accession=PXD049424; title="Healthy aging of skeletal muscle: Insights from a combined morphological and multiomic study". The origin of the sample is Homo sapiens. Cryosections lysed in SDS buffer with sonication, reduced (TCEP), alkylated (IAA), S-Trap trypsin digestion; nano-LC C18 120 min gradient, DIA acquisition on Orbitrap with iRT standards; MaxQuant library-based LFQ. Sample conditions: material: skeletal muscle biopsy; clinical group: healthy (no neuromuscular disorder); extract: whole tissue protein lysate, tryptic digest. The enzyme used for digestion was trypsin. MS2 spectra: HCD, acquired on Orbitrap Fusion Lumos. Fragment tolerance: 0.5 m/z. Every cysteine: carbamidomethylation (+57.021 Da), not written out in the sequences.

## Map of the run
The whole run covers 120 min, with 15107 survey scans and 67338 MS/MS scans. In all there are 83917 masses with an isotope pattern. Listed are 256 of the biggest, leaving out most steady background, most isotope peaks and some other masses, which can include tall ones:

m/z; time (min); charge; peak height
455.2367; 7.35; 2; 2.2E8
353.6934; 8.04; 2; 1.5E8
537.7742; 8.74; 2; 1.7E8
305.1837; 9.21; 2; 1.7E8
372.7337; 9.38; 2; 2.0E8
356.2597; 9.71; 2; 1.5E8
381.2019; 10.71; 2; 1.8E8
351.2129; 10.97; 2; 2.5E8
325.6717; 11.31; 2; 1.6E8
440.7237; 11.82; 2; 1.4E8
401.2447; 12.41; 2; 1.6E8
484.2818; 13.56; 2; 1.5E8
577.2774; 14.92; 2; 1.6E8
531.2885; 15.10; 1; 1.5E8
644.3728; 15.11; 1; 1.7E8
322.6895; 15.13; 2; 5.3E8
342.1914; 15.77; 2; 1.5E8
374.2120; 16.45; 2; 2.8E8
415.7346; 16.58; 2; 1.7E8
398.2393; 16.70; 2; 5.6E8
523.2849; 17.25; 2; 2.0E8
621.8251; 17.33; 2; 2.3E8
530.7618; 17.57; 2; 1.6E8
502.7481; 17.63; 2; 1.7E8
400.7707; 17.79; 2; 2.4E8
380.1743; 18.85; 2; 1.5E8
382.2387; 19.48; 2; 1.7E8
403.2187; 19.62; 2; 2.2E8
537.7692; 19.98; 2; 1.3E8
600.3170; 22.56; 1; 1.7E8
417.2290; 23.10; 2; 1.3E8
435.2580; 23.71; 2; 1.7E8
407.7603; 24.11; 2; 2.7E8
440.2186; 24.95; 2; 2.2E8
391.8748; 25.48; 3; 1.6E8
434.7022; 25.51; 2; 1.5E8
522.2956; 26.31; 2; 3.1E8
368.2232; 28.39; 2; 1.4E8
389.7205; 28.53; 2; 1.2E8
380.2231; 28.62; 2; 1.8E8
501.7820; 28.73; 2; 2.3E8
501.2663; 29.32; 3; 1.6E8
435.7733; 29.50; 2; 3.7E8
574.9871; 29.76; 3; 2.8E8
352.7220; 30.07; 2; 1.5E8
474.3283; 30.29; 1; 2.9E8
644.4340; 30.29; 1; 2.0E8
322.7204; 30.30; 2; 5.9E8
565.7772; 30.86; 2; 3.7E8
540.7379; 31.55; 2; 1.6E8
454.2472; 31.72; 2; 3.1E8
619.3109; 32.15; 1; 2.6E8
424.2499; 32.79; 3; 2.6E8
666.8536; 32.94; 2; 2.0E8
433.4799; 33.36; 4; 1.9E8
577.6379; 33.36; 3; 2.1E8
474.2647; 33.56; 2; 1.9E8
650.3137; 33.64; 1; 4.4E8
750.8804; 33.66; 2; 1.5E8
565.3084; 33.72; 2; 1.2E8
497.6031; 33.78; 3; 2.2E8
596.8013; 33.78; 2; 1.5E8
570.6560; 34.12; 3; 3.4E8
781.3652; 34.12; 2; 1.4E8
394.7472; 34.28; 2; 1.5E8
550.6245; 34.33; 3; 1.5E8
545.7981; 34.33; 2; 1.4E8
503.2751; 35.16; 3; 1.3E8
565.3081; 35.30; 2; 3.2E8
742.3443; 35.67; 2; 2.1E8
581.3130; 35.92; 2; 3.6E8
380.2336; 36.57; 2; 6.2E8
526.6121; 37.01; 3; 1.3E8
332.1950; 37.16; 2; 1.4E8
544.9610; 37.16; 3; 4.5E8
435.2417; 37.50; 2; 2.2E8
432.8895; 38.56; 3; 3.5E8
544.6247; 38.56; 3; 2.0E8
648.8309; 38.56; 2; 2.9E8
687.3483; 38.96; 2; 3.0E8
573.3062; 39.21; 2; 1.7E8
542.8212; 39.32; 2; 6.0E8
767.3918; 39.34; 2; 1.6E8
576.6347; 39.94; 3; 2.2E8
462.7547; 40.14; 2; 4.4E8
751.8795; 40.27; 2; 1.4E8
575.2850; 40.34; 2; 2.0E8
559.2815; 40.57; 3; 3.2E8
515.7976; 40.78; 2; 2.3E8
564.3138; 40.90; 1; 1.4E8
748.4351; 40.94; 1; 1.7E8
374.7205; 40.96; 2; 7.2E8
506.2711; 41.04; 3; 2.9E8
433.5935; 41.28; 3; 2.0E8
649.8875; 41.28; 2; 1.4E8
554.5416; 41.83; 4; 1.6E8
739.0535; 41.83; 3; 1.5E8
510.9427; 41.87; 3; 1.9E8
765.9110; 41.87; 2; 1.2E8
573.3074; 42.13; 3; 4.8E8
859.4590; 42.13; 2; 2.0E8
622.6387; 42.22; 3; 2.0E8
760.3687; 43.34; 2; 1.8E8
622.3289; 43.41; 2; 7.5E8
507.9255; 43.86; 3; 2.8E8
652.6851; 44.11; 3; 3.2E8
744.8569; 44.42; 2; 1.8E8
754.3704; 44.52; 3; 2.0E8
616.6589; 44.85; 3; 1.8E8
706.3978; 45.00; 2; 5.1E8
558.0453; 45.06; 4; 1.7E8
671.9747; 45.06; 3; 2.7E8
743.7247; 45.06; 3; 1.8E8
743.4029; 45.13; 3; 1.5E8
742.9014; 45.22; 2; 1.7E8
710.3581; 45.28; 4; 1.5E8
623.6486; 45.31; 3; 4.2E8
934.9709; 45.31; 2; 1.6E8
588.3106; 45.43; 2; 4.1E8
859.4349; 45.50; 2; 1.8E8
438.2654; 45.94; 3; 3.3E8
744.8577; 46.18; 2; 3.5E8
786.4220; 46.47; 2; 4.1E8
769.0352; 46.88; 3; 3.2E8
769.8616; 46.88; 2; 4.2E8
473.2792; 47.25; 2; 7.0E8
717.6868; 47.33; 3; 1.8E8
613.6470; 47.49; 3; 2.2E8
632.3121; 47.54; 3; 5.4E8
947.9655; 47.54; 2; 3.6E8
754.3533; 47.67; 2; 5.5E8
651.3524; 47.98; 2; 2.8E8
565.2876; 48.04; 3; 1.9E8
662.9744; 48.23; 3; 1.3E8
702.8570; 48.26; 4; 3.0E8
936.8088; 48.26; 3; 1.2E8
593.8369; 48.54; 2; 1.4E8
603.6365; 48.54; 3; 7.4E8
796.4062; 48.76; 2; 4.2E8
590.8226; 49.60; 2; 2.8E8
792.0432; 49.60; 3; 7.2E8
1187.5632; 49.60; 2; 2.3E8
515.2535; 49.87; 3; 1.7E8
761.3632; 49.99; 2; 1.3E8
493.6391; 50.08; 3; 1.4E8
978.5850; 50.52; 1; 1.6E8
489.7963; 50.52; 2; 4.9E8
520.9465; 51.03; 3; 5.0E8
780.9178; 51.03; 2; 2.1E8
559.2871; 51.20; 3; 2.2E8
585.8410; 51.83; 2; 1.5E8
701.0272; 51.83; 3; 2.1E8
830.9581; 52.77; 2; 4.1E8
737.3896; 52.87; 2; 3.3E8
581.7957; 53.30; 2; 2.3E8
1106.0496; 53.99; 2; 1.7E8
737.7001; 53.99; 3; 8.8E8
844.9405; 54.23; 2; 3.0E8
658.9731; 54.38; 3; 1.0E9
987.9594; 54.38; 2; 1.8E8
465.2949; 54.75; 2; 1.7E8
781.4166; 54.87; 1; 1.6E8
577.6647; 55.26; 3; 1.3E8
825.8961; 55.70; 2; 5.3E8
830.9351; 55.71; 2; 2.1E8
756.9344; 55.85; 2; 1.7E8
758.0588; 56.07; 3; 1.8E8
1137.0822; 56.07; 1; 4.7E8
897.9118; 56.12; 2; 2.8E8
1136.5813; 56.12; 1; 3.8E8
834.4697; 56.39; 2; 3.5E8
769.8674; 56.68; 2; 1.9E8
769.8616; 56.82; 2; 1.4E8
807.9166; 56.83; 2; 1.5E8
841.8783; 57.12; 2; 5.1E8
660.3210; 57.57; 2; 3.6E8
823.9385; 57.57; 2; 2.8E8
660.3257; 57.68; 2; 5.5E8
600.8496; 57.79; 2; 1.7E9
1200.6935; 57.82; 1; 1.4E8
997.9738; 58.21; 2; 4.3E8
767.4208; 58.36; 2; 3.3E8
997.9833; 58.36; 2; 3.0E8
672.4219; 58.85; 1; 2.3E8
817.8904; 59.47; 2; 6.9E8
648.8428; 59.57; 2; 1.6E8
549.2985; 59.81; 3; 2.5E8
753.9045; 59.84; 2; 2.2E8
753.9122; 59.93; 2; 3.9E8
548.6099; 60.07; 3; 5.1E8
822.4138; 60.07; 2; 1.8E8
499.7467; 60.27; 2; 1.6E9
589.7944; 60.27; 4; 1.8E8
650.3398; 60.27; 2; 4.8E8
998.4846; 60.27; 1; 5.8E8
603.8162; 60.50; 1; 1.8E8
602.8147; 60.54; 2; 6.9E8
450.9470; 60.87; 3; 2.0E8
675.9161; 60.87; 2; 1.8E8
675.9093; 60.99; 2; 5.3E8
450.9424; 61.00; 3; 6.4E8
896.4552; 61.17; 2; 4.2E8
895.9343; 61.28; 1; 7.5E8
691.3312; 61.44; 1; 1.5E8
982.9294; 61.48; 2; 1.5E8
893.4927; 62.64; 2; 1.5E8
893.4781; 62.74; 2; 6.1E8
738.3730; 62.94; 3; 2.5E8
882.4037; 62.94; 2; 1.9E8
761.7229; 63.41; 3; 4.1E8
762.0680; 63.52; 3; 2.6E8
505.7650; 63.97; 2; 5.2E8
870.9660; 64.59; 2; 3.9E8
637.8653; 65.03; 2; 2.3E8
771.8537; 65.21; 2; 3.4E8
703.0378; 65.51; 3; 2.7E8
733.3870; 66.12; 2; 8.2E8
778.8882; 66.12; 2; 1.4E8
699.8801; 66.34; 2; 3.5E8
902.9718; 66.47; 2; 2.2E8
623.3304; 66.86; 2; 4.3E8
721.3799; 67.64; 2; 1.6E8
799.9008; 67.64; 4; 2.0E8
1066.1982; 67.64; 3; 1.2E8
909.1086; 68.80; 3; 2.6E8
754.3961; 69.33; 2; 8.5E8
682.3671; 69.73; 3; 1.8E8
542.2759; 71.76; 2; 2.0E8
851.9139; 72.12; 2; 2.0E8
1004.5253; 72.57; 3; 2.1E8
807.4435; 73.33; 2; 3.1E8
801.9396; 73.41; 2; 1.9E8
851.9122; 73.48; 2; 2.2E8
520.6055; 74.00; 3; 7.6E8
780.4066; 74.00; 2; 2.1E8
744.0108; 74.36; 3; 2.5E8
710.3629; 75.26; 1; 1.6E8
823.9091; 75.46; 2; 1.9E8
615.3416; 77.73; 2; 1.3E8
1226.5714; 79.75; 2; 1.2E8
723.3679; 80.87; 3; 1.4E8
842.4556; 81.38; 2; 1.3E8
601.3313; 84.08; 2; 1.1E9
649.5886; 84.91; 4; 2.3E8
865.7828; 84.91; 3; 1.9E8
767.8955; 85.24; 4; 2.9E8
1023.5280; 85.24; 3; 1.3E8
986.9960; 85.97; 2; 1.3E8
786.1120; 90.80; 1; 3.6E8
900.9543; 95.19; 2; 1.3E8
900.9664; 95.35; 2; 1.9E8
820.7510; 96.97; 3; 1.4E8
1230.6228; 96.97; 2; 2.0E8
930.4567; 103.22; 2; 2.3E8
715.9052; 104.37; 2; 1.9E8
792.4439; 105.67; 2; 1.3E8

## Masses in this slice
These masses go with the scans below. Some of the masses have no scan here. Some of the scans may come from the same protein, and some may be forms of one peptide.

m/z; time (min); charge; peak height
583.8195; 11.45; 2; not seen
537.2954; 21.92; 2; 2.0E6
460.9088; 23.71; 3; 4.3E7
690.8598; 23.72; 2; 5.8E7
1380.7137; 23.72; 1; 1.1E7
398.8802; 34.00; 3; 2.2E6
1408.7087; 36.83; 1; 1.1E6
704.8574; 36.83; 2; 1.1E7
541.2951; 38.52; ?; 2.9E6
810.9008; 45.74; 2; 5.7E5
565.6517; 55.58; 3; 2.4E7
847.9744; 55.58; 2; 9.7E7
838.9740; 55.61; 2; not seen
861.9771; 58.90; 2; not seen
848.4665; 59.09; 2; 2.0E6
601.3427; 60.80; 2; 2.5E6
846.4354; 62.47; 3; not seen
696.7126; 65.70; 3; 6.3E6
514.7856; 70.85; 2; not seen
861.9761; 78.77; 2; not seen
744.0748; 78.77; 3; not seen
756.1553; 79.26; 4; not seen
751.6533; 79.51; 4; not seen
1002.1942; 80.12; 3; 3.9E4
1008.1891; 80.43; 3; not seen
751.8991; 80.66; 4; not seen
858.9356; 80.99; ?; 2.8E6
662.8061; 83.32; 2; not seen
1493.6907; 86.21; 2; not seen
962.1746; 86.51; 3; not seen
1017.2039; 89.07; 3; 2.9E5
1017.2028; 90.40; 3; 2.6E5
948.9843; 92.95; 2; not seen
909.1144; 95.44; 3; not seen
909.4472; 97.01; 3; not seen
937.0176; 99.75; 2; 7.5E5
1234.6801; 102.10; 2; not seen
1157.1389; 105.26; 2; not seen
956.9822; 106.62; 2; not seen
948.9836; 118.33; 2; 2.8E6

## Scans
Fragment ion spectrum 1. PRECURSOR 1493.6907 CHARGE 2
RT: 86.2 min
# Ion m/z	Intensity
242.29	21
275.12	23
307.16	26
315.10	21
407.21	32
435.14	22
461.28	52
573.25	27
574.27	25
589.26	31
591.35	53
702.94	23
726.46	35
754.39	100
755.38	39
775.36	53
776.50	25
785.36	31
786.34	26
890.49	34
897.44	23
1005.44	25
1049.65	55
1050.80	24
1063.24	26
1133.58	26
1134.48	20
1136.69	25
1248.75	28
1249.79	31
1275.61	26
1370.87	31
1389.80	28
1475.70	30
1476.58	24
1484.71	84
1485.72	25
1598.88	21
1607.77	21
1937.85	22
Fragment assignments: 275.12 y2, 461.28 y3, 573.25 b5-H2O, 589.26 y5, 591.35 b5, 726.46 a6, 754.39 b6, 755.38 b6 isotope, 775.36 y6, 776.50 y6 isotope, 890.49 y7, 1005.44 y8, 1049.65 b9, 1050.80 b9 isotope, 1133.58 y9, 1134.48 y9 isotope, 1136.69 b10, 1248.75 y10, 1249.79 b11, 1475.70 b13-H2O or y12-NH3, 1607.77 y13
Likeliest peptide: SFIKDYPVVSIEDPFDQDDWGAWQK selected as M+1
Chance of being right: 60%
Alternatives: SFIKDYPVVSIEDPFDQ[+0.9840]DDWGAWQK, 15%; none of these, 25%
Deamidation and a 13C precursor both add about 1 Da.
Source protein: Alpha-enolase (ENO1, P06733), if the peptide is right

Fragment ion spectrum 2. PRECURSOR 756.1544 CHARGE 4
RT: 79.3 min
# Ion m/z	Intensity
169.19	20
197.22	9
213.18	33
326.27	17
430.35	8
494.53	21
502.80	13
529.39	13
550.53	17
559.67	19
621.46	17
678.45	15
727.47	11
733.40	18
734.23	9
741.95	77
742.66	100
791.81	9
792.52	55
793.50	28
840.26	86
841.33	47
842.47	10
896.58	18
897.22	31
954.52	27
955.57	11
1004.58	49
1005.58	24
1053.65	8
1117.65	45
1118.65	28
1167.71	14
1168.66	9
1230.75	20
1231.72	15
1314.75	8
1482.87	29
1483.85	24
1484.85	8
Fragment assignments: 502.80 b10++, 550.53 b5 or b11-H2O++, 559.67 b11++, 621.46 b6, 678.45 b7, 727.47 y8, 741.95 y15++, 791.81 y16++, 792.52 b8, 793.50 b8 isotope, 840.26 y17++, 896.58 y18++, 954.52 y10, 955.57 y10 isotope, 1004.58 b10, 1005.58 b10 isotope, 1053.65 y11, 1117.65 b11, 1118.65 b11 isotope, 1167.71 y12, 1168.66 y12 isotope, 1230.75 b12, 1231.72 b12 isotope, 1314.75 y13, 1482.87 y15, 1483.85 y15 isotope
Likeliest peptide: HIADLAGNPDLILPVPAFNVINGGSHAGNK
Chance of being right: 99%
Alternatives: none
Source protein: Beta-enolase (ENO3, P13929)

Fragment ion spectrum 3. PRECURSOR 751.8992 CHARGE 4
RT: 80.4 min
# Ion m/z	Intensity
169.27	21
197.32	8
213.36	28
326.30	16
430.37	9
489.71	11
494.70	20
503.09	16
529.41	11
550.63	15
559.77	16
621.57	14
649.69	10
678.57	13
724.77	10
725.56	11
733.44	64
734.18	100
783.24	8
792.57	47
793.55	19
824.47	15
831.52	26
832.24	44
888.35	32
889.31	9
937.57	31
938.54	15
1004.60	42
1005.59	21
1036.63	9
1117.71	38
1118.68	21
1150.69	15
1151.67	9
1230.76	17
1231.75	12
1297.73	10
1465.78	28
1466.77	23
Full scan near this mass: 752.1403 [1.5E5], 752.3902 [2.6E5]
Fragment assignments: 489.71 y15+++, 503.09 b10++, 559.77 b11++, 621.57 b6, 649.69 y13++, 678.57 b7, 733.44 y15++, 783.24 y16++, 792.57 b8, 793.55 b8 isotope, 824.47 y9, 831.52 y17++, 888.35 y18++, 937.57 y10, 938.54 y10 isotope, 1004.60 b10, 1005.59 b10 isotope, 1036.63 y11, 1117.71 b11, 1118.68 b11 isotope, 1150.69 y12, 1151.67 y12 isotope, 1230.76 b12, 1231.75 b12 isotope, 1297.73 y13, 1465.78 y15, 1466.77 y15 isotope
Likeliest peptide: HIADLAGNPDLILPVPAFNVINGGSHAGN[-17.0265]K
Chance of being right: 35%
Alternatives: HIADLAGNPDLILPVPAFNVIN[-17.0265]GGSHAGNK, 35%; none of these, 30%
The site of the modification is ambiguous.
Source protein: Beta-enolase (ENO3, P13929), if the peptide is right

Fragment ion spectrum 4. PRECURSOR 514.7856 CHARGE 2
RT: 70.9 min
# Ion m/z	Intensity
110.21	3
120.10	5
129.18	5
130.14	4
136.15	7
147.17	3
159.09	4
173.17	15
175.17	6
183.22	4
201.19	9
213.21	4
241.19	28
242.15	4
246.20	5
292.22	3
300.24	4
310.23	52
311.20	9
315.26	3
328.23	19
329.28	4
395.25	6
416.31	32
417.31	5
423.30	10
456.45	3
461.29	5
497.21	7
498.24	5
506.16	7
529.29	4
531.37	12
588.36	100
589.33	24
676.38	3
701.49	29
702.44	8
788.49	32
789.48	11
Fragment assignments: nothing assigned
Likeliest peptide: no peptide assigned

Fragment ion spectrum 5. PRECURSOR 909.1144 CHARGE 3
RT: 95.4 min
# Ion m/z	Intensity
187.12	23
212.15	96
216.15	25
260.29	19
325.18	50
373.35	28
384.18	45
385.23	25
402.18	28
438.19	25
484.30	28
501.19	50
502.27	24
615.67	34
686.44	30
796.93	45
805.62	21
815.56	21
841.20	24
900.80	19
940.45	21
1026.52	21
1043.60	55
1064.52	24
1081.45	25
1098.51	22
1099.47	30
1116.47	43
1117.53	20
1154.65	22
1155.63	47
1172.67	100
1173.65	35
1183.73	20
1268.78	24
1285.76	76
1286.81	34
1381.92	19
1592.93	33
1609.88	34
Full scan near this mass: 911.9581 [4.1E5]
Fragment assignments: nothing assigned
Likeliest peptide: unidentified

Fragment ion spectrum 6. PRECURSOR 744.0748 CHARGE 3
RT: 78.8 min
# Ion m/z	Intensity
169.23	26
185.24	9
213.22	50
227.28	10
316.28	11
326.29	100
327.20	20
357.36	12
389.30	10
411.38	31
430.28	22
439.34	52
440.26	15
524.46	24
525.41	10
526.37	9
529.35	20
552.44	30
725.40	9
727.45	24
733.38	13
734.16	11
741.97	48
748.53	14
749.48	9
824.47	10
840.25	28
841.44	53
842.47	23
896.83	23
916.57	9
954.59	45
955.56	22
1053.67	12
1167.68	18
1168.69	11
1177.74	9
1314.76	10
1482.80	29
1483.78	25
Compared with scan 2, the neutral mass is about 791.39 Da lighter. The peaks in common include scan 2's y10, y11, y12, y13, y15, y15++, y17++ and y18++. Moved by the same mass: that scan's b10 to 213.22 (b2 here), b11 to 326.29 (b3 here), b12 to 439.34 (b4 here).
Fragment assignments: 185.24 a2, 213.22 b2, 326.29 b3, 389.30 y4, 411.38 a4, 439.34 b4, 440.26 b4 isotope, 524.46 a5, 526.37 y5, 552.44 b5, 727.45 y8, 741.97 y15++, 748.53 b7, 749.48 b7 isotope, 824.47 y9-NH3, 840.25 y17++, 841.44 y9, 842.47 y9 isotope, 896.83 y18++, 916.57 b9, 954.59 y10, 955.56 y10 isotope, 1053.67 y11, 1167.68 y12, 1168.69 y12 isotope, 1177.74 b11, 1314.76 y13, 1482.80 y15, 1483.78 y15 isotope
Likeliest peptide: PDLILPVPAFNVINGGSHAGNK
Chance of being right: 99%
Alternatives: none
Source protein: Beta-enolase (ENO3, P13929)

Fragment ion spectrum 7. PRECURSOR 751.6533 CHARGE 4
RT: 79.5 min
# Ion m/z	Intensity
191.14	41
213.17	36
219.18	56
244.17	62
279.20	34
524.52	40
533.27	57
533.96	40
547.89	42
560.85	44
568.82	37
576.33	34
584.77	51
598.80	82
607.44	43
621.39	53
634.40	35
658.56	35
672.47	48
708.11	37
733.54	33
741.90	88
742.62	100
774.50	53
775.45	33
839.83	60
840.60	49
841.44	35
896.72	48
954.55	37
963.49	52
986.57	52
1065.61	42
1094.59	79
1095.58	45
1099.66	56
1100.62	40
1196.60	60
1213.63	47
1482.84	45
Fragment assignments: 219.18 b4++, 621.39 b6, 741.90 y15++, 774.50 b8-H2O, 775.45 b8-H2O isotope, 839.83 y17++, 896.72 y18++, 954.55 y10, 986.57 b10, 1099.66 b11, 1100.62 b11 isotope, 1196.60 b24++, 1482.84 y15
Likeliest peptide: HIADLAGNPD[-18.0106]LILPVPAFNVINGGSHAGNK
Chance of being right: 35%
Alternatives: none of these, 65%
Source protein: Beta-enolase (ENO3, P13929), if the peptide is right

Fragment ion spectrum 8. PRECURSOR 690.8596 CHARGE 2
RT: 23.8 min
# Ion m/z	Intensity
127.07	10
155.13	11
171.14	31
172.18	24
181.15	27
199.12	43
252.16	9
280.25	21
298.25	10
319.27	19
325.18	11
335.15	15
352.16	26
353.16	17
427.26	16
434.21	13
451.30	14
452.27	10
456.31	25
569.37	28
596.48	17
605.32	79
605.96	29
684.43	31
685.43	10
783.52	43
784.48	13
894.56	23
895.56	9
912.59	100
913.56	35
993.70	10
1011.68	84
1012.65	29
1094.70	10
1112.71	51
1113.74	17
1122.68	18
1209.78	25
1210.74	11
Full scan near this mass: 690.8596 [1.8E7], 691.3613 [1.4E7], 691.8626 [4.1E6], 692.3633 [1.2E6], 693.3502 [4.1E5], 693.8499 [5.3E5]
Fragment assignments: 155.13 b2-NH3, 172.18 b2, 252.16 b3-NH3, 319.27 y3, 352.16 b4-H2O, 451.30 b5-H2O, 456.31 y4, 569.37 y5, 596.48 y11-H2O++, 605.32 y11++, 684.43 y6, 685.43 y6 isotope, 783.52 y7, 784.48 y7 isotope, 894.56 y8-H2O, 912.59 y8, 913.56 y8 isotope, 993.70 y9-H2O, 1011.68 y9, 1012.65 y9 isotope, 1094.70 y10-H2O, 1112.71 y10, 1113.74 y10 isotope, 1209.78 y11, 1210.74 y11 isotope
Likeliest peptide: GNPTVEVDLHTAK
Chance of being right: 99%
Alternatives: none
Source protein: Beta-enolase (ENO3, P13929)

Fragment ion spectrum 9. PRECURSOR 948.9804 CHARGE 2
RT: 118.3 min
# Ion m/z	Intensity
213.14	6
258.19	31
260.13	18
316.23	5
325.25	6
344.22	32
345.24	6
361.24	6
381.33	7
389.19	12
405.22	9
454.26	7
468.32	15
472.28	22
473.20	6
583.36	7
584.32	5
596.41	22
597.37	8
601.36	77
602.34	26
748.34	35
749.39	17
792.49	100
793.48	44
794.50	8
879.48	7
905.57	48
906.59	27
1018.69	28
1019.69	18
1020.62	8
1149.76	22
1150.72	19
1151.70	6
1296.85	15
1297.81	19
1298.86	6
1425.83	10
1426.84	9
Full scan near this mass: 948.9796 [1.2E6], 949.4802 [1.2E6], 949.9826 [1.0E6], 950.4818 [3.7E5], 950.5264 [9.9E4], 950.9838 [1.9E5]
Fragment assignments: 213.14 b2, 316.23 a3, 344.22 b3, 381.33 y3, 454.26 b4-H2O, 468.32 y4, 472.28 b4, 473.20 b4 isotope, 583.36 b5-H2O, 596.41 y6, 597.37 y6 isotope, 601.36 b5, 602.34 b5 isotope, 748.34 b6, 749.39 b6 isotope, 792.49 y8, 793.48 y8 isotope, 879.48 b7, 905.57 y9, 906.59 y9 isotope, 1018.69 y10, 1019.69 y10 isotope, 1149.76 y11, 1150.72 y11 isotope, 1296.85 y12, 1425.83 y13, 1426.84 y13 isotope
Likeliest peptide: [+27.9949]-LAMQEFMILPVGASSFK
Chance of being right: 85%
Alternatives: none of these, 15%
Source protein: Beta-enolase (ENO3, P13929)

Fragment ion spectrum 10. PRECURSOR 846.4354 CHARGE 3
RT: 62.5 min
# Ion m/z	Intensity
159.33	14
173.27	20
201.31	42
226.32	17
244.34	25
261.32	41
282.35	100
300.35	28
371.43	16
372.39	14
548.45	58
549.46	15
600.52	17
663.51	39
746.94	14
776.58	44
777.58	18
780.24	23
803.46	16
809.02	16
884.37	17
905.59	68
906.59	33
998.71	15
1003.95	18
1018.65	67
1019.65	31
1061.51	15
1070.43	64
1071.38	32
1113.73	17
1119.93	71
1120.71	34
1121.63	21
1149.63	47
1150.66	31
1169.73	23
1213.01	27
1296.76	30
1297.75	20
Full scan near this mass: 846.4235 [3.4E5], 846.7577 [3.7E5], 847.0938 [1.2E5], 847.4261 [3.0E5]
Fragment assignments: 173.27 a2, 201.31 b2, 244.34 y2-NH3, 261.32 y2, 282.35 b3-H2O, 300.35 b3, 371.43 a4, 548.45 y5, 549.46 y5 isotope, 663.51 y6, 746.94 y19+++, 776.58 y7, 777.58 y7 isotope, 884.37 y15++, 905.59 y8, 906.59 y8 isotope, 998.71 b9, 1018.65 y9, 1019.65 y9 isotope, 1070.43 y18++, 1113.73 b10, 1119.93 y19++, 1149.63 y10, 1150.66 y10 isotope, 1213.01 y21++, 1296.76 y11, 1297.75 y11 isotope
Likeliest peptide: LSVVDQEKVDKFMIELDGTENK
Chance of being right: 99%
Alternatives: none
Source protein: Beta-enolase (ENO3, P13929)

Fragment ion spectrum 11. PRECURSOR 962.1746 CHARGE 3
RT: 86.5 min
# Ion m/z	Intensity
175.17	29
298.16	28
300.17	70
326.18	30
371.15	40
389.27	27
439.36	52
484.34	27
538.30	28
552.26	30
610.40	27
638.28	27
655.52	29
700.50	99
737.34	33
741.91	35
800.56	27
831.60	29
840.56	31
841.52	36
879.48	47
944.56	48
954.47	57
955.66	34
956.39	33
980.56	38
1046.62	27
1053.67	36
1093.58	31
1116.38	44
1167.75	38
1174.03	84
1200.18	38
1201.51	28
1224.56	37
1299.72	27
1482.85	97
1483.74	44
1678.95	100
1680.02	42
Compared with scan 2, the neutral mass is about 137.09 Da lighter. Recurring here: scan 2's y10, y11, y12, y15 and y15++. Moved by the same mass: scan 2's b6 to 484.34 (b5 here), b8 to 655.52 (b7 here), b11 to 980.56 (b10 here), b12 to 1093.58 (b11 here).
Fragment assignments: 300.17 b3, 371.15 y4-H2O, 389.27 y4, 484.34 b5, 638.28 b7-NH3, 655.52 b7, 741.91 y15++, 841.52 y9, 954.47 y10, 955.66 y10 isotope, 956.39 parent-H2O+++, 980.56 b10, 1053.67 y11, 1093.58 b11, 1167.75 y12, 1201.51 y24++, 1482.85 y15, 1483.74 y15 isotope, 1678.95 y17, 1680.02 y17 isotope
Likeliest peptide: IADLAGNPDLILPVPAFNVINGGSHAGNK
Chance of being right: 90%
Alternatives: none
Source protein: Beta-enolase (ENO3, P13929)

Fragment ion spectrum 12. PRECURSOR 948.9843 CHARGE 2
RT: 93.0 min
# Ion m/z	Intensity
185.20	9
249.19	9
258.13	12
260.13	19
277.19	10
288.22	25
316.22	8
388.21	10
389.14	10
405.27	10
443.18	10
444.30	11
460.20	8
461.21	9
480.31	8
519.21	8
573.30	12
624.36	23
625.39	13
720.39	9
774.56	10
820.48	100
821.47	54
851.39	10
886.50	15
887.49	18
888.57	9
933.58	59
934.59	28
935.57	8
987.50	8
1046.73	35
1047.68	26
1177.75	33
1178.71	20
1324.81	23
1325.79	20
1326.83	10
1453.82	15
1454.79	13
Fragment assignments: 185.20 b2, 277.19 y2-NH3, 288.22 a3, 316.22 b3, 444.30 b4, 573.30 b5, 624.36 y6, 720.39 b6, 820.48 y8, 821.47 y8 isotope, 851.39 b7, 933.58 y9, 934.59 y9 isotope, 1046.73 y10, 1047.68 y10 isotope, 1177.75 y11, 1178.71 y11 isotope, 1324.81 y12, 1325.79 y12 isotope, 1453.82 y13, 1454.79 y13 isotope
Likeliest peptide: LAMQEFMILPVGASS[+27.9949]FK
Chance of being right: 45%
Alternatives: LAMQEFMILPVGAS[+27.9949]SFK, 45%; none of these, 10%
The site of the modification is ambiguous.
Source protein: Beta-enolase (ENO3, P13929)

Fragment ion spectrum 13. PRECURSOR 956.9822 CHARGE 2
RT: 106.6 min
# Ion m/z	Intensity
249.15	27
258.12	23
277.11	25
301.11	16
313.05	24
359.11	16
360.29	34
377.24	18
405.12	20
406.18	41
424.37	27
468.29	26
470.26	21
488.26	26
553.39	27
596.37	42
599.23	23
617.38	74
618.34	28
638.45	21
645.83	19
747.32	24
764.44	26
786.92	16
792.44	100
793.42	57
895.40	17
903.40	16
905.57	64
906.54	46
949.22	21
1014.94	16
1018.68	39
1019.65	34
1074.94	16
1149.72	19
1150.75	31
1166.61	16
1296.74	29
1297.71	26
Against scan 9, this peptide measures about 16.00 Da heavier. The peaks in common include that scan's y4, y6, y8, y9, y10, y11 and y12. Shifted by that mass: that scan's b3 to 360.29, b4 to 488.26, b5 to 617.38, b6 to 764.44, b7 to 895.40.
Fragment assignments: 360.29 b3, 468.29 y4, 470.26 b4-H2O, 488.26 b4, 596.37 y6, 599.23 b5-H2O, 617.38 b5, 618.34 b5 isotope, 747.32 b6-NH3, 764.44 b6, 792.44 y8, 793.42 y8 isotope, 895.40 b7, 905.57 y9, 906.54 y9 isotope, 1018.68 y10, 1149.72 y11, 1296.74 y12, 1297.71 y12 isotope
Likeliest peptide: [+27.9949]-LAM[+15.9949]QEFMILPVGASSFK
Chance of being right: 85%
Alternatives: none of these, 15%
Source protein: Beta-enolase (ENO3, P13929)

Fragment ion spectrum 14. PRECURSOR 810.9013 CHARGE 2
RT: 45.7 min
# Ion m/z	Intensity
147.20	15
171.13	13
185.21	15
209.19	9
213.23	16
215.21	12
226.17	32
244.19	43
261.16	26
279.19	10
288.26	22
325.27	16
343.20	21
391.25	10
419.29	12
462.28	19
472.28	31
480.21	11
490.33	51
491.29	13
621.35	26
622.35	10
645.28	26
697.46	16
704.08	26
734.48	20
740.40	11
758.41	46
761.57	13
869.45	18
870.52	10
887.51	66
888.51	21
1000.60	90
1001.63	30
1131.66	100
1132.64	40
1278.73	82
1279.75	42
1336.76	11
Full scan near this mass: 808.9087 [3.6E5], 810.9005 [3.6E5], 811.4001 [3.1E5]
Fragment assignments: 147.20 y1, 215.21 b2, 244.19 y2-NH3, 261.16 y2, 325.27 b3-H2O, 343.20 b3, 462.28 a4, 472.28 b4-H2O, 490.33 b4, 491.29 y4, 621.35 b5, 622.35 b5 isotope, 645.28 y6, 704.08 y12++, 734.48 b6, 740.40 y7-H2O, 758.41 y7, 761.57 y13++, 869.45 y8-H2O, 870.52 y8-H2O isotope, 887.51 y8, 888.51 y8 isotope, 1000.60 y9, 1001.63 y9 isotope, 1131.66 y10, 1132.64 y10 isotope, 1278.73 y11, 1279.75 y11 isotope
Likeliest peptide: VDKFMIELD[-18.0106]GTENK
Chance of being right: 75%
Alternatives: VDKFMIELDGT[-18.0106]ENK, 10%; VDKFMIELDGTE[-18.0106]NK, 5%
The site of the modification is ambiguous.
Source protein: Beta-enolase (ENO3, P13929)

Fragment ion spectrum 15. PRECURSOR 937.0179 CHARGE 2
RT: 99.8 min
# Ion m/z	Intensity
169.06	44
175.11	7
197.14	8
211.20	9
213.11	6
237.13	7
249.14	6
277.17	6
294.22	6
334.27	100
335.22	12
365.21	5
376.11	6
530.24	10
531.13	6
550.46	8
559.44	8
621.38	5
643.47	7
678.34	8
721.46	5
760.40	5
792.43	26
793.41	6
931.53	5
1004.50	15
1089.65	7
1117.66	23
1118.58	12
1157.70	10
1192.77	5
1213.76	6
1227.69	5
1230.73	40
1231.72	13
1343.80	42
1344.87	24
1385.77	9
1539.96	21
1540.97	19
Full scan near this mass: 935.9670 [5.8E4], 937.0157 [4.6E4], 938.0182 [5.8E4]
Compared with scan 2, the neutral mass is about 1148.57 Da lighter. Recurring here: that scan's b6, b7, b8, b10, b11, b11++ and b12. Shifted by that mass: that scan's y15 to 334.27 (y3 here).
Fragment assignments: 237.13 y2, 294.22 a3, 334.27 y3, 530.24 y5, 550.46 b5, 559.44 b11++, 621.38 b6, 643.47 y6, 678.34 b7, 792.43 b8, 793.41 b8 isotope, 1004.50 b10, 1089.65 a11, 1117.66 b11, 1118.58 b11 isotope, 1213.76 b12-NH3, 1230.73 b12, 1231.72 b12 isotope, 1343.80 b13, 1344.87 b13 isotope, 1539.96 b15, 1540.97 b15 isotope
Likeliest peptide: HIADLAGNPDLILPVPAF
Chance of being right: 99%
Alternatives: none
Source protein: Beta-enolase (ENO3, P13929)

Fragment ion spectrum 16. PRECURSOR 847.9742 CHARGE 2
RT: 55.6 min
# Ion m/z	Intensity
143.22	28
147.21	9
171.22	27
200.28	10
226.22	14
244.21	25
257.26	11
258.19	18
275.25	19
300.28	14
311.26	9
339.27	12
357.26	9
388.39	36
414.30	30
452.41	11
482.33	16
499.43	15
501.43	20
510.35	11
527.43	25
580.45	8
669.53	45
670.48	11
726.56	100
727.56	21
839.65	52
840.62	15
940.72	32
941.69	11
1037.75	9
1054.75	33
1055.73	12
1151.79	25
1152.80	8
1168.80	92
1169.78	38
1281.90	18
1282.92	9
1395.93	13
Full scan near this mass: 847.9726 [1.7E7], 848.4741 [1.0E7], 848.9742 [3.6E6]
Fragment assignments: 143.22 a2, 147.21 y1, 171.22 b2, 257.26 y2-H2O, 258.19 y2-NH3, 275.25 y2, 300.28 b3, 388.39 y3, 414.30 b4, 499.43 a5, 501.43 y4, 510.35 b5-NH3, 527.43 b5, 669.53 y6, 670.48 y6 isotope, 726.56 y7, 727.56 y7 isotope, 839.65 y8, 840.62 y8 isotope, 940.72 y9, 941.69 y9 isotope, 1037.75 y10-NH3, 1054.75 y10, 1055.73 y10 isotope, 1151.79 y11-NH3, 1152.80 y11-NH3 isotope, 1168.80 y11, 1169.78 y11 isotope, 1281.90 y12, 1282.92 y12 isotope, 1395.93 y13
Likeliest peptide: AVENINNTLGPALLQK
Chance of being right: 99%
Alternatives: none
Source protein: Beta-enolase (ENO3, P13929)

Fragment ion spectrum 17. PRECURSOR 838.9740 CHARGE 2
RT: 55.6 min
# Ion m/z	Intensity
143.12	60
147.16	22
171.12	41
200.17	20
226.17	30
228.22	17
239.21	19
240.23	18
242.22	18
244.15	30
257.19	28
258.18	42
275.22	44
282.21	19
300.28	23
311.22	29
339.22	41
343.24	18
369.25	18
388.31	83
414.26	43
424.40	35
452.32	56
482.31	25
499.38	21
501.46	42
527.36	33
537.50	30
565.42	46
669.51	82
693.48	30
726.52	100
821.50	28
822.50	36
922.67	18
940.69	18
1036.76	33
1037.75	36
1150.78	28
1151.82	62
Compared with scan 16, this peptide measures about 18.00 Da lighter. Recurring here: scan 16's b4, b5, y1, y2, y3, y4, y6 and y7. Moved by the same mass: scan 16's y9 to 922.67, y10 to 1036.76, y11 to 1150.78.
Fragment assignments: 143.12 a2, 147.16 y1, 171.12 b2, 257.19 y2-H2O, 258.18 y2-NH3, 275.22 y2, 282.21 b3-H2O, 300.28 b3, 388.31 y3, 414.26 b4, 499.38 a5, 501.46 y4, 527.36 b5, 669.51 y6, 726.52 y7, 821.50 b8-NH3 or y8-H2O, 922.67 y9, 1036.76 y10, 1150.78 y11
Likeliest peptide: AVENINNT[-18.0106]LGPALLQK
Chance of being right: 75%
Alternatives: none of these, 25%
Source protein: Beta-enolase (ENO3, P13929), if the peptide is right

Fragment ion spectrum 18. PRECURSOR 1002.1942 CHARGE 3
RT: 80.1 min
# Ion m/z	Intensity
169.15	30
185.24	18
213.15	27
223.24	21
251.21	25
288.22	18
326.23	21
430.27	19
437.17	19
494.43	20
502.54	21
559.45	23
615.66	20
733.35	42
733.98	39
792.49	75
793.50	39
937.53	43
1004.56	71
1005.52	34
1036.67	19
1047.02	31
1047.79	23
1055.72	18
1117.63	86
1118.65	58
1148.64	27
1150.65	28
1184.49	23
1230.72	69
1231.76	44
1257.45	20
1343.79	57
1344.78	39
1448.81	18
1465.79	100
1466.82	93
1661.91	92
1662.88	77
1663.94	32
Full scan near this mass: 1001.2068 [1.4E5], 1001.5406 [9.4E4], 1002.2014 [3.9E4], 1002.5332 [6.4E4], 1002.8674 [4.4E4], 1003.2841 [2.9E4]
Fragment assignments: 223.24 a2, 251.21 b2, 437.17 b4, 559.45 b11++, 733.35 y15++, 792.49 b8, 793.50 b8 isotope, 937.53 y10, 1004.56 b10, 1005.52 b10 isotope, 1036.67 y11, 1117.63 b11, 1118.65 b11 isotope, 1150.65 y12, 1230.72 b12, 1231.76 b12 isotope, 1343.79 b13, 1344.78 b13 isotope, 1448.81 y15-NH3, 1465.79 y15, 1466.82 y15 isotope, 1661.91 y17, 1662.88 y17 isotope
Likeliest peptide: HIADLAGNPDLILPVPAFNVIN[-17.0265]GGSHAGNK
Chance of being right: 15%
Alternatives: HIADLAGNPDLILPVPAFNVINGGSHAGN[-17.0265]K, 15%; none of these, 70%
The site of the modification is ambiguous.
Source protein: Beta-enolase (ENO3, P13929), if the peptide is right

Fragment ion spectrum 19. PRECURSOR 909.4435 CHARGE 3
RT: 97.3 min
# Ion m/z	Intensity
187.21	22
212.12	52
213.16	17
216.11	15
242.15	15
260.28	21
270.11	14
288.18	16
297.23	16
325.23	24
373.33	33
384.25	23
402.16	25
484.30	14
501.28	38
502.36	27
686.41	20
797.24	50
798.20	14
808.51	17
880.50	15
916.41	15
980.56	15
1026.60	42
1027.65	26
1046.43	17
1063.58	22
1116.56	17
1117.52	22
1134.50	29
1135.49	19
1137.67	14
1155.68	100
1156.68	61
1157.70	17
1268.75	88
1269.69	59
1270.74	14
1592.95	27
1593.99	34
Fragment assignments: 187.21 b2 or y3++, 260.28 y2, 270.11 b3-H2O, 288.18 b3, 373.33 y3, 384.25 b4-H2O, 402.16 b4, 484.30 b5-NH3 or y4-H2O, 501.28 b5, 502.36 y4, 686.41 y6, 797.24 y14++, 916.41 b10, 1026.60 y9, 1046.43 b11-NH3, 1063.58 b11, 1116.56 b12-H2O, 1117.52 b12-NH3, 1134.50 b12, 1135.49 b12 isotope, 1137.67 y10-H2O, 1155.68 y10, 1156.68 y10 isotope, 1268.75 y11, 1269.69 y11 isotope, 1592.95 y14
Likeliest peptide: DATNVGDEGGFAPNILEN[-17.0265]NEALELLK
Chance of being right: 35%
Alternatives: DATNVGDEGGFAPNILENN[-17.0265]EALELLK, 35%; none of these, 30%
The site of the modification is ambiguous.
Source protein: Beta-enolase (ENO3, P13929), if the peptide is right

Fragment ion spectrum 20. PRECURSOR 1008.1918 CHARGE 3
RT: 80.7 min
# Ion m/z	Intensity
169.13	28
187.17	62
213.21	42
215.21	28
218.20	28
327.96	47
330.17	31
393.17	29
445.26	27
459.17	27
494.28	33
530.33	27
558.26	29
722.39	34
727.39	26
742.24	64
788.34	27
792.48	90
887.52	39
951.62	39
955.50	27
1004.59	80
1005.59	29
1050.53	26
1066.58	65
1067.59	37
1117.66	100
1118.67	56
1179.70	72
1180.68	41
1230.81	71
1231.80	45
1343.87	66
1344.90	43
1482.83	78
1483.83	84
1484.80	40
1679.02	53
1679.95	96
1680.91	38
Relative to scan 2, the neutral mass is about 0.97 Da heavier. Recurring here: scan 2's b8, b10, b11, b12, y8 and y15++.
Fragment assignments: 445.26 b9++, 727.39 y8, 742.24 y15++, 792.48 b8, 955.50 y10, 1004.59 b10, 1005.59 b10 isotope, 1117.66 b11, 1118.67 b11 isotope, 1230.81 b12, 1231.80 b12 isotope, 1343.87 b13, 1344.90 b13 isotope, 1483.83 y15, 1484.80 y15 isotope, 1679.95 y17, 1680.91 y17 isotope
Likeliest peptide: HIADLAGNPDLILPVPAFNVIN[+0.9840]GGSHAGNK
Chance of being right: 85%
Alternatives: none of these, 15%
Source protein: Beta-enolase (ENO3, P13929)

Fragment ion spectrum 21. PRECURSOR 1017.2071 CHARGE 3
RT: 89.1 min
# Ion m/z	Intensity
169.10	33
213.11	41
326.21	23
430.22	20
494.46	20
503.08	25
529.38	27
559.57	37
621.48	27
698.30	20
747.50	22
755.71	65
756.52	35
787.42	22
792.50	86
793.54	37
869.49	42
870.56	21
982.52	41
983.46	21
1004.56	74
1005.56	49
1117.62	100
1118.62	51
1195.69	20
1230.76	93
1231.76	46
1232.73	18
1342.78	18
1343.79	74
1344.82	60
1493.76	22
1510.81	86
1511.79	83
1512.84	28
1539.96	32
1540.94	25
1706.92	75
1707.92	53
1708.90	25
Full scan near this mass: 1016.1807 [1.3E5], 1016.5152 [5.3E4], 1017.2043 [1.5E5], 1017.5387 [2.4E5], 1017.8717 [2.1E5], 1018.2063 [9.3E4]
Fragment assignments: 503.08 b10++, 559.57 b11++, 621.48 b6, 698.30 y7, 755.71 y15++, 792.50 b8, 793.54 b8 isotope, 869.49 y9, 870.56 y9 isotope, 982.52 y10, 983.46 y10 isotope, 1004.56 b10, 1005.56 b10 isotope, 1117.62 b11, 1118.62 b11 isotope, 1195.69 y12, 1230.76 b12, 1231.76 b12 isotope, 1342.78 y13, 1343.79 b13, 1344.82 b13 isotope, 1493.76 y15-NH3, 1510.81 y15, 1511.79 y15 isotope, 1539.96 b15, 1540.94 b15 isotope, 1706.92 y17, 1707.92 y17 isotope
Likeliest peptide: HIADLAGNPDLILPVPAFNVINGGS[+27.9949]HAGNK
Chance of being right: 35%
Alternatives: none of these, 65%
Source protein: Beta-enolase (ENO3, P13929), if the peptide is right

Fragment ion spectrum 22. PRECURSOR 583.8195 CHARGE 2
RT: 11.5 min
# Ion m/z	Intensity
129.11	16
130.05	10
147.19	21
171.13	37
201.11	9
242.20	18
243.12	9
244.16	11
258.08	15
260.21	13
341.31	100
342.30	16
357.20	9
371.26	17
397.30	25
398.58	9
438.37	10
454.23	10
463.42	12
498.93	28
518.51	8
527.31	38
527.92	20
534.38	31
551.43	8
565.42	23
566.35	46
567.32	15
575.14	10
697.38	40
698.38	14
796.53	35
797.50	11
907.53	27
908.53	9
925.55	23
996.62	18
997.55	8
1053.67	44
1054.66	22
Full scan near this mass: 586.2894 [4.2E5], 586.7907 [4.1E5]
Fragment assignments: 129.11 y1-H2O, 147.19 y1, 171.13 b2, 242.20 b3, 260.21 y2, 371.26 b4, 397.30 y3, 463.42 y7++, 498.93 y8++, 518.51 y9-H2O++, 527.31 y9++, 534.38 y4, 575.14 parent-H2O++, 697.38 y5, 698.38 y5 isotope, 796.53 y6, 797.50 y6 isotope, 907.53 b8, 925.55 y7, 996.62 y8, 997.55 y8 isotope, 1053.67 y9, 1054.66 y9 isotope
Likeliest peptide: IGAEVYHHLK
Chance of being right: 99%
Alternatives: none
Source protein: Beta-enolase (ENO3, P13929)

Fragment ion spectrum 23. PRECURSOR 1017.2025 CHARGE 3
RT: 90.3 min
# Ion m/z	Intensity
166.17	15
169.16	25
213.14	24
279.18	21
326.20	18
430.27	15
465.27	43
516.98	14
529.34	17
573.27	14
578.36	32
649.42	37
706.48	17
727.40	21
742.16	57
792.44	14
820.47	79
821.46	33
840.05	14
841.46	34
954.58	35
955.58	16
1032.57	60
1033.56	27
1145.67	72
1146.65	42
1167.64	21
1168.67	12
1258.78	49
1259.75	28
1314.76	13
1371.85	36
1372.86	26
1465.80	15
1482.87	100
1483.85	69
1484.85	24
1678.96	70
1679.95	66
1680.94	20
Compared with scan 2, the neutral mass is about 28.00 Da heavier. The peaks in common include scan 2's y8, y10, y12, y13, y15, y15++ and y17++. Moved by the same mass, divided by the ion's charge: scan 2's b6 to 649.42, b7 to 706.48, b8 to 820.47, b10 to 1032.57, b10++ to 516.98.
Fragment assignments: 166.17 b1, 279.18 b2, 465.27 b4, 516.98 b10++, 573.27 b11++, 578.36 b5, 649.42 b6, 706.48 b7, 727.40 y8, 742.16 y15++, 792.44 a8, 820.47 b8, 821.46 b8 isotope, 840.05 y17++, 841.46 y9, 954.58 y10, 955.58 y10 isotope, 1032.57 b10, 1033.56 b10 isotope, 1145.67 b11, 1146.65 b11 isotope, 1167.64 y12, 1168.67 y12 isotope, 1258.78 b12, 1259.75 b12 isotope, 1314.76 y13, 1371.85 b13, 1372.86 b13 isotope, 1465.80 y15-NH3, 1482.87 y15, 1483.85 y15 isotope, 1678.96 y17, 1679.95 y17 isotope
Likeliest peptide: [+27.9949]-HIADLAGNPDLILPVPAFNVINGGSHAGNK
Chance of being right: 75%
Alternatives: none of these, 25%
Source protein: Beta-enolase (ENO3, P13929), if the peptide is right

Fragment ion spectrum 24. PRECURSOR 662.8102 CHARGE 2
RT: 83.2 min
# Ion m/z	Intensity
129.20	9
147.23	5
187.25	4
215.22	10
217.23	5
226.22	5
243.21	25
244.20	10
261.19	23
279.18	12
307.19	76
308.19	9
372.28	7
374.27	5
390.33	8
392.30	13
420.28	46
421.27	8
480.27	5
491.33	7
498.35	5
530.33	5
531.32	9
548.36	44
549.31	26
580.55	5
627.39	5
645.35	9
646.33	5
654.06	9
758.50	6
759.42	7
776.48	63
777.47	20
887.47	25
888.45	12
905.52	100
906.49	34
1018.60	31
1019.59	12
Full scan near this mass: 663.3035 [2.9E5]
Against scan 10, this peptide measures about 1212.68 Da lighter. Recurring here: scan 10's y2, y5, y7, y8 and y9.
Fragment assignments: 129.20 y1-H2O, 147.23 y1, 243.21 y2-H2O, 261.19 y2, 279.18 a2, 307.19 b2, 372.28 y3-H2O, 390.33 y3, 392.30 a3, 420.28 b3, 421.27 b3 isotope, 491.33 y4, 530.33 y5-H2O, 531.32 b4-H2O or y5-NH3, 548.36 y5, 549.31 b4, 645.35 y6-H2O, 654.06 parent-H2O++, 758.50 y7-H2O, 776.48 y7, 777.47 b6, 887.47 y8-H2O, 905.52 y8, 906.49 y8 isotope, 1018.60 y9, 1019.59 y9 isotope
Likeliest peptide: [+27.9949]-FMIELDGTENK
Chance of being right: 90%
Alternatives: none
Source protein: Beta-enolase (ENO3, P13929)

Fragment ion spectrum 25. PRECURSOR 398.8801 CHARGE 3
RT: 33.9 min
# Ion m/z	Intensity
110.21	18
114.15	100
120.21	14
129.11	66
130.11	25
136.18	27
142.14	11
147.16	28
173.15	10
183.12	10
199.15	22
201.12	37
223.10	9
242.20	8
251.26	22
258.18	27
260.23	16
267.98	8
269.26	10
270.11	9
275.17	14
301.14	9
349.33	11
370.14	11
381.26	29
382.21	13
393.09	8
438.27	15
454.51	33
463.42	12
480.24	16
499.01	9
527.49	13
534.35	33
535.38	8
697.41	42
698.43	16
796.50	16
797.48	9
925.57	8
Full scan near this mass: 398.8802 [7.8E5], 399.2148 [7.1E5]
Against scan 22, this peptide measures about 27.99 Da heavier. Recurring here: scan 22's y2, y4, y5, y6, y7, y7++, y8++ and y9++. Shifted by that mass: scan 22's b2 to 199.15.
Fragment assignments: 110.21 imm(H), 114.15 a1, 129.11 y1-H2O, 136.18 imm(Y), 142.14 b1, 147.16 y1, 199.15 b2, 242.20 a3 or y2-H2O, 260.23 y2, 267.98 y4++, 349.33 y5++, 381.26 b4-H2O, 393.09 parent-H2O+++, 454.51 y7-H2O++, 463.42 y7++, 480.24 b5-H2O, 499.01 y8++, 527.49 y9++, 534.35 y4, 535.38 y4 isotope, 697.41 y5, 698.43 y5 isotope, 796.50 y6, 797.48 y6 isotope, 925.57 y7
Likeliest peptide: [+27.9949]-IGAEVYHHLK
Chance of being right: 70%
Alternatives: none of these, 30%
Source protein: Beta-enolase (ENO3, P13929), if the peptide is right

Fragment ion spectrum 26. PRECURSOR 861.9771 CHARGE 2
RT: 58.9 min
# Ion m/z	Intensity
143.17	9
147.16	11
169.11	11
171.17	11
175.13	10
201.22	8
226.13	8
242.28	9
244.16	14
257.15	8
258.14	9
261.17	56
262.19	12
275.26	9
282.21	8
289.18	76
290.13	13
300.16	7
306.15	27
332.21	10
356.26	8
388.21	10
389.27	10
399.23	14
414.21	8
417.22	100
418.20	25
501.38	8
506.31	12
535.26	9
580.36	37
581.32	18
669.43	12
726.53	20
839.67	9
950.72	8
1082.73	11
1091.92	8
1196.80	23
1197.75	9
Relative to scan 16, the neutral mass is about 28.01 Da heavier. Recurring here: that scan's b4, y1, y2, y3, y4, y6, y7 and y8. Moved by the same mass: scan 16's y10 to 1082.73, y11 to 1196.80.
Fragment assignments: 143.17 a2, 147.16 y1, 171.17 b2, 257.15 y2-H2O, 258.14 y2-NH3, 275.26 y2, 282.21 b3-H2O, 300.16 b3, 388.21 y3, 414.21 b4, 501.38 y4, 669.43 y6, 726.53 y7, 839.67 y8, 1082.73 y10, 1196.80 y11, 1197.75 y11 isotope
Likeliest peptide: AVENINNT[+27.9949]LGPALLQK
Chance of being right: 85%
Alternatives: none of these, 15%
Source protein: Beta-enolase (ENO3, P13929)

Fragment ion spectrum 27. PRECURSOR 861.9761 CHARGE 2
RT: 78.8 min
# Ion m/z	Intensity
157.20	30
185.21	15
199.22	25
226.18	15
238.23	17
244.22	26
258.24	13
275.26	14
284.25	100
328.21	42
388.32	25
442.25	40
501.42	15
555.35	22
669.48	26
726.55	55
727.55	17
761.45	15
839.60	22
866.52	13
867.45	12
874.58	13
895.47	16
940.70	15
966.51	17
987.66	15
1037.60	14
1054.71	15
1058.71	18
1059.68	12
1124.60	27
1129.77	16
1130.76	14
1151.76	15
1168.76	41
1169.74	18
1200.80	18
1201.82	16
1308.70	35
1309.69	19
The same precursor as scan 26, but 20 min later. A modification may sit on another residue here, which would move the fragments between the two sites. Recurring here: scan 26's y2, y3, y4, y7 and y8.
Fragment assignments: 199.22 b2, 258.24 y2-NH3, 275.26 y2, 328.21 b3, 388.32 y3, 442.25 b4, 501.42 y4, 555.35 b5, 669.48 y6 or b6, 726.55 y7, 727.55 y7 isotope, 839.60 y8, 866.52 b8-H2O, 940.70 y9, 1037.60 b10-NH3, 1054.71 y10, 1151.76 b11 or y11-NH3, 1168.76 y11, 1169.74 y11 isotope
Likeliest peptide: [+27.9949]-AVENINNTLGPALLQK
Chance of being right: 90%
Alternatives: none
Source protein: Beta-enolase (ENO3, P13929)

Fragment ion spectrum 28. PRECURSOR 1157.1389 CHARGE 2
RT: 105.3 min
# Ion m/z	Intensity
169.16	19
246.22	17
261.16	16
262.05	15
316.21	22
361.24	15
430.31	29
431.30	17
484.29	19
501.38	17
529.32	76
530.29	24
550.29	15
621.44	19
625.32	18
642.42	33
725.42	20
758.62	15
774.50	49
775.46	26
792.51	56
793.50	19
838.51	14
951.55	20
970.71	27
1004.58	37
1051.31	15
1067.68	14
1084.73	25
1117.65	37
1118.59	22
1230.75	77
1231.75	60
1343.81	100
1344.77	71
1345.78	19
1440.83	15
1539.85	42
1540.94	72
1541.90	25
Against scan 15, this peptide measures about 440.24 Da heavier. The peaks in common include scan 15's b5, b6, b8, b10, b11, b12, b13 and b15. Moved by the same mass: scan 15's y3 to 774.50 (y7 here), y5 to 970.71 (y9 here).
Fragment assignments: 246.22 y2, 550.29 b5, 621.44 b6, 774.50 y7, 792.51 b8, 793.50 b8 isotope, 970.71 y9, 1004.58 b10, 1117.65 b11, 1118.59 b11 isotope, 1230.75 b12, 1231.75 b12 isotope, 1343.81 b13, 1344.77 b13 isotope, 1440.83 b14, 1539.85 b15
Likeliest peptide: HIADLAGNPDLILPVPAFNVIN
Chance of being right: 90%
Alternatives: none
Source protein: Beta-enolase (ENO3, P13929)

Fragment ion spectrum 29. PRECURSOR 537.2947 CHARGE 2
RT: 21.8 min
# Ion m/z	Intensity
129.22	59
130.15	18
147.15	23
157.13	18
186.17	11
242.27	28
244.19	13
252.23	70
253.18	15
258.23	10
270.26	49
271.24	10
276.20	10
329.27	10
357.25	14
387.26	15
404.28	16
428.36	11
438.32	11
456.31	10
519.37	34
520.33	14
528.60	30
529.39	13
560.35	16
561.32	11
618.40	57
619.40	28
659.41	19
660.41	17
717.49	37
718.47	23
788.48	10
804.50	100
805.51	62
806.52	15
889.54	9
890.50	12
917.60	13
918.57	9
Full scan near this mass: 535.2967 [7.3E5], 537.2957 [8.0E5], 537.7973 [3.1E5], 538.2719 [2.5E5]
Fragment assignments: 129.22 a1, 147.15 y1, 157.13 b1, 242.27 a2, 252.23 b2-H2O, 258.23 y2-H2O, 270.26 b2, 276.20 y2, 329.27 a3, 357.25 b3, 387.26 y3-NH3, 404.28 y3, 428.36 a4, 438.32 b4-H2O, 456.31 b4, 519.37 y4, 520.33 y4 isotope, 528.60 parent-H2O++, 618.40 y5, 619.40 y5 isotope, 717.49 y6, 804.50 y7, 805.51 y7 isotope, 917.60 y8, 918.57 y8 isotope
Likeliest peptide: [+27.9949]-KLSVVDQEK
Chance of being right: 80%
Alternatives: K[+27.9949]LSVVDQEK, 10%
The site of the modification is ambiguous.
Source protein: Beta-enolase (ENO3, P13929)

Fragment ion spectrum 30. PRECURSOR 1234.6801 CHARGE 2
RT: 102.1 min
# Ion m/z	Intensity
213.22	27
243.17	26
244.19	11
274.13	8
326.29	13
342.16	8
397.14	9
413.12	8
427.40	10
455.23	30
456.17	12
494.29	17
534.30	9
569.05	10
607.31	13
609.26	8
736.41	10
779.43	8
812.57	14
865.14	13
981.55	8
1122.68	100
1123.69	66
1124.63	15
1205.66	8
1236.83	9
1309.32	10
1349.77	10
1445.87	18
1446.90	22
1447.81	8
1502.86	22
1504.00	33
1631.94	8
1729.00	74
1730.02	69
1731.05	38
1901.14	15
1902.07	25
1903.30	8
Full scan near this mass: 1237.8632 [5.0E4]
Fragment assignments: 213.22 b2, 274.13 y2, 326.29 b3, 427.40 a4, 455.23 b4, 456.17 b4 isotope, 534.30 y4, 607.31 b6-H2O, 865.14 y15++, 1122.68 y9, 1123.69 y9 isotope, 1205.66 a12, 1445.87 y12, 1502.86 y13, 1631.94 y14, 1729.00 y15, 1730.02 y15 isotope, 1901.14 y17
Likeliest peptide: LVLEIGDPEGPLLPYQAEFLVR
Chance of being right: 99%
Alternatives: none
Source protein: Alpha-sarcoglycan (SGCA, Q16586)

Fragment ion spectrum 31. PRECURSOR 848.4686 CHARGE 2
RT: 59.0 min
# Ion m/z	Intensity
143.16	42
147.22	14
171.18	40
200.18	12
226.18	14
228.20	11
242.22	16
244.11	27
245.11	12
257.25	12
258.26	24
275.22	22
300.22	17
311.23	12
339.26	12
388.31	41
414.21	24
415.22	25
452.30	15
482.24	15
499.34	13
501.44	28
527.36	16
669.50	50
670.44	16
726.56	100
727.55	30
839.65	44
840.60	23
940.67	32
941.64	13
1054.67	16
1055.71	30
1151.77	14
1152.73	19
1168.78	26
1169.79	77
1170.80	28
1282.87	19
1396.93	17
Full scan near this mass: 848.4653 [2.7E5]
Relative to scan 16, this peptide measures about 0.99 Da heavier. The peaks in common include scan 16's y1, y2, y3, y4, y6, y7, y9 and y10.
Fragment assignments: 143.16 a2, 147.22 y1, 171.18 b2, 257.25 y2-H2O, 258.26 y2-NH3, 275.22 y2, 300.22 b3, 388.31 y3, 414.21 b4, 499.34 a5, 501.44 y4, 527.36 b5, 669.50 y6, 670.44 y6 isotope, 726.56 y7, 727.55 y7 isotope, 940.67 y9, 941.64 y9 isotope, 1054.67 y10, 1151.77 y11-H2O, 1152.73 y11-NH3, 1169.79 y11, 1170.80 y11 isotope, 1282.87 y12, 1396.93 y13
Likeliest peptide: AVENIN[+0.9840]NTLGPALLQK
Chance of being right: 60%
Alternatives: AVENINN[+0.9840]TLGPALLQK, 35%
The site of the modification is ambiguous.
Source protein: Beta-enolase (ENO3, P13929)

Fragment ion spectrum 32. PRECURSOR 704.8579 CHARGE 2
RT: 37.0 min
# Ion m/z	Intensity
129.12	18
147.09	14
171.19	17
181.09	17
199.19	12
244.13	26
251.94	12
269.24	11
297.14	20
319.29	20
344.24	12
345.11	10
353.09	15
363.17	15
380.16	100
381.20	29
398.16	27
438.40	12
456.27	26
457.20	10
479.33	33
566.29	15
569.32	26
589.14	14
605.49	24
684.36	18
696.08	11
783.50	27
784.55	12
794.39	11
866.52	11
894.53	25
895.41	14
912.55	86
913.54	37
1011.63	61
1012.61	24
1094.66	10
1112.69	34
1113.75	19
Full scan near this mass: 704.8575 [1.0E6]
Compared with scan 8, this peptide measures about 28.00 Da heavier. The peaks in common include that scan's y4, y5, y6, y7, y8, y9, y10 and y11++.
Fragment assignments: 129.12 y1-H2O, 147.09 y1, 269.24 a3, 297.14 b3, 319.29 y3, 380.16 b4-H2O, 398.16 b4, 456.27 y4, 457.20 y4 isotope, 479.33 b5-H2O, 569.32 y5, 605.49 y11++, 684.36 y6, 696.08 parent-H2O++, 783.50 y7, 784.55 y7 isotope, 894.53 y8-H2O, 895.41 y8-H2O isotope, 912.55 y8, 913.54 y8 isotope, 1011.63 y9, 1012.61 y9 isotope, 1094.66 y10-H2O, 1112.69 y10, 1113.75 y10 isotope
Likeliest peptide: [+27.9949]-GNPTVEVDLHTAK
Chance of being right: 90%
Alternatives: none
Source protein: Beta-enolase (ENO3, P13929)

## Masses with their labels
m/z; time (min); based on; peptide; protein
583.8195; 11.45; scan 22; IGAEVYHHLK; ENO3
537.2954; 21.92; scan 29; [+27.9949]-KLSVVDQEK (site uncertain); ENO3
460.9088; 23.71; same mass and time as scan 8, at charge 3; GNPTVEVDLHTAK; ENO3
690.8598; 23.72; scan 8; GNPTVEVDLHTAK; ENO3
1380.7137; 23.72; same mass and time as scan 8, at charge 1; GNPTVEVDLHTAK; ENO3
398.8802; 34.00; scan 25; [+27.9949]-IGAEVYHHLK (uncertain); ENO3, if the peptide is right
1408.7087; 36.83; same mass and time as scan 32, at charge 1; [+27.9949]-GNPTVEVDLHTAK; ENO3
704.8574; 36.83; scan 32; [+27.9949]-GNPTVEVDLHTAK; ENO3
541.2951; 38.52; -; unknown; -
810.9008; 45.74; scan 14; VDKFMIELD[-18.0106]GTENK (site uncertain); ENO3
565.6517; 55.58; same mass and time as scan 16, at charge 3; AVENINNTLGPALLQK; ENO3
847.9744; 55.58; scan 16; AVENINNTLGPALLQK; ENO3
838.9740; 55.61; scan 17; AVENINNT[-18.0106]LGPALLQK (uncertain); ENO3, if the peptide is right
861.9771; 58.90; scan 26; AVENINNT[+27.9949]LGPALLQK; ENO3
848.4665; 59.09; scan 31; AVENIN[+0.9840]NTLGPALLQK (site uncertain); ENO3
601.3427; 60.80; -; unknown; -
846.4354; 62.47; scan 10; LSVVDQEKVDKFMIELDGTENK; ENO3
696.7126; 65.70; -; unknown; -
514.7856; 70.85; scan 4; unknown; -
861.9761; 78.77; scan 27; [+27.9949]-AVENINNTLGPALLQK; ENO3
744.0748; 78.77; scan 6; PDLILPVPAFNVINGGSHAGNK; ENO3
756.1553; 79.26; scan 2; HIADLAGNPDLILPVPAFNVINGGSHAGNK; ENO3
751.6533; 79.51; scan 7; HIADLAGNPD[-18.0106]LILPVPAFNVINGGSHAGNK (only a guess); ENO3, if the peptide is right
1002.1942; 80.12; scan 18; HIADLAGNPDLILPVPAFNVIN[-17.0265]GGSHAGNK (only a guess); ENO3, if the peptide is right
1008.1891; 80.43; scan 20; HIADLAGNPDLILPVPAFNVIN[+0.9840]GGSHAGNK; ENO3
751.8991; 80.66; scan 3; HIADLAGNPDLILPVPAFNVINGGSHAGN[-17.0265]K (only a guess); ENO3, if the peptide is right
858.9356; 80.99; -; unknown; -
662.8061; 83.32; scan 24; [+27.9949]-FMIELDGTENK; ENO3
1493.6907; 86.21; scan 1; SFIKDYPVVSIEDPFDQDDWGAWQK selected as M+1 (uncertain); ENO1, if the peptide is right
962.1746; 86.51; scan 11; IADLAGNPDLILPVPAFNVINGGSHAGNK; ENO3
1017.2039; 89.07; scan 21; HIADLAGNPDLILPVPAFNVINGGS[+27.9949]HAGNK (only a guess); ENO3, if the peptide is right
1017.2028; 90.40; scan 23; [+27.9949]-HIADLAGNPDLILPVPAFNVINGGSHAGNK (uncertain); ENO3, if the peptide is right
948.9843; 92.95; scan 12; LAMQEFMILPVGASS[+27.9949]FK (site uncertain); ENO3
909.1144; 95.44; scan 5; unknown; -
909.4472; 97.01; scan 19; DATNVGDEGGFAPNILEN[-17.0265]NEALELLK (only a guess); ENO3, if the peptide is right
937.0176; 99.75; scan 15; HIADLAGNPDLILPVPAF; ENO3
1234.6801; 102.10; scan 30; LVLEIGDPEGPLLPYQAEFLVR; SGCA
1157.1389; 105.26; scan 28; HIADLAGNPDLILPVPAFNVIN; ENO3
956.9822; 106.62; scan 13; [+27.9949]-LAM[+15.9949]QEFMILPVGASSFK; ENO3
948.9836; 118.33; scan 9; [+27.9949]-LAMQEFMILPVGASSFK; ENO3

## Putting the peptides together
- Scans 2, 6, 8, 9, 10, 11, 12, 13, 14, 15, 16, 20, 22, 24, 26, 27, 28, 29, 31 and 32: 13 peptides of Beta-enolase (ENO3, P13929). These scans cover residues 16-28, 65-103, 133-179 and 184-193 of its 434 residues. Scans 3, 7, 17, 18, 19, 21, 23 and 25 may belong here too.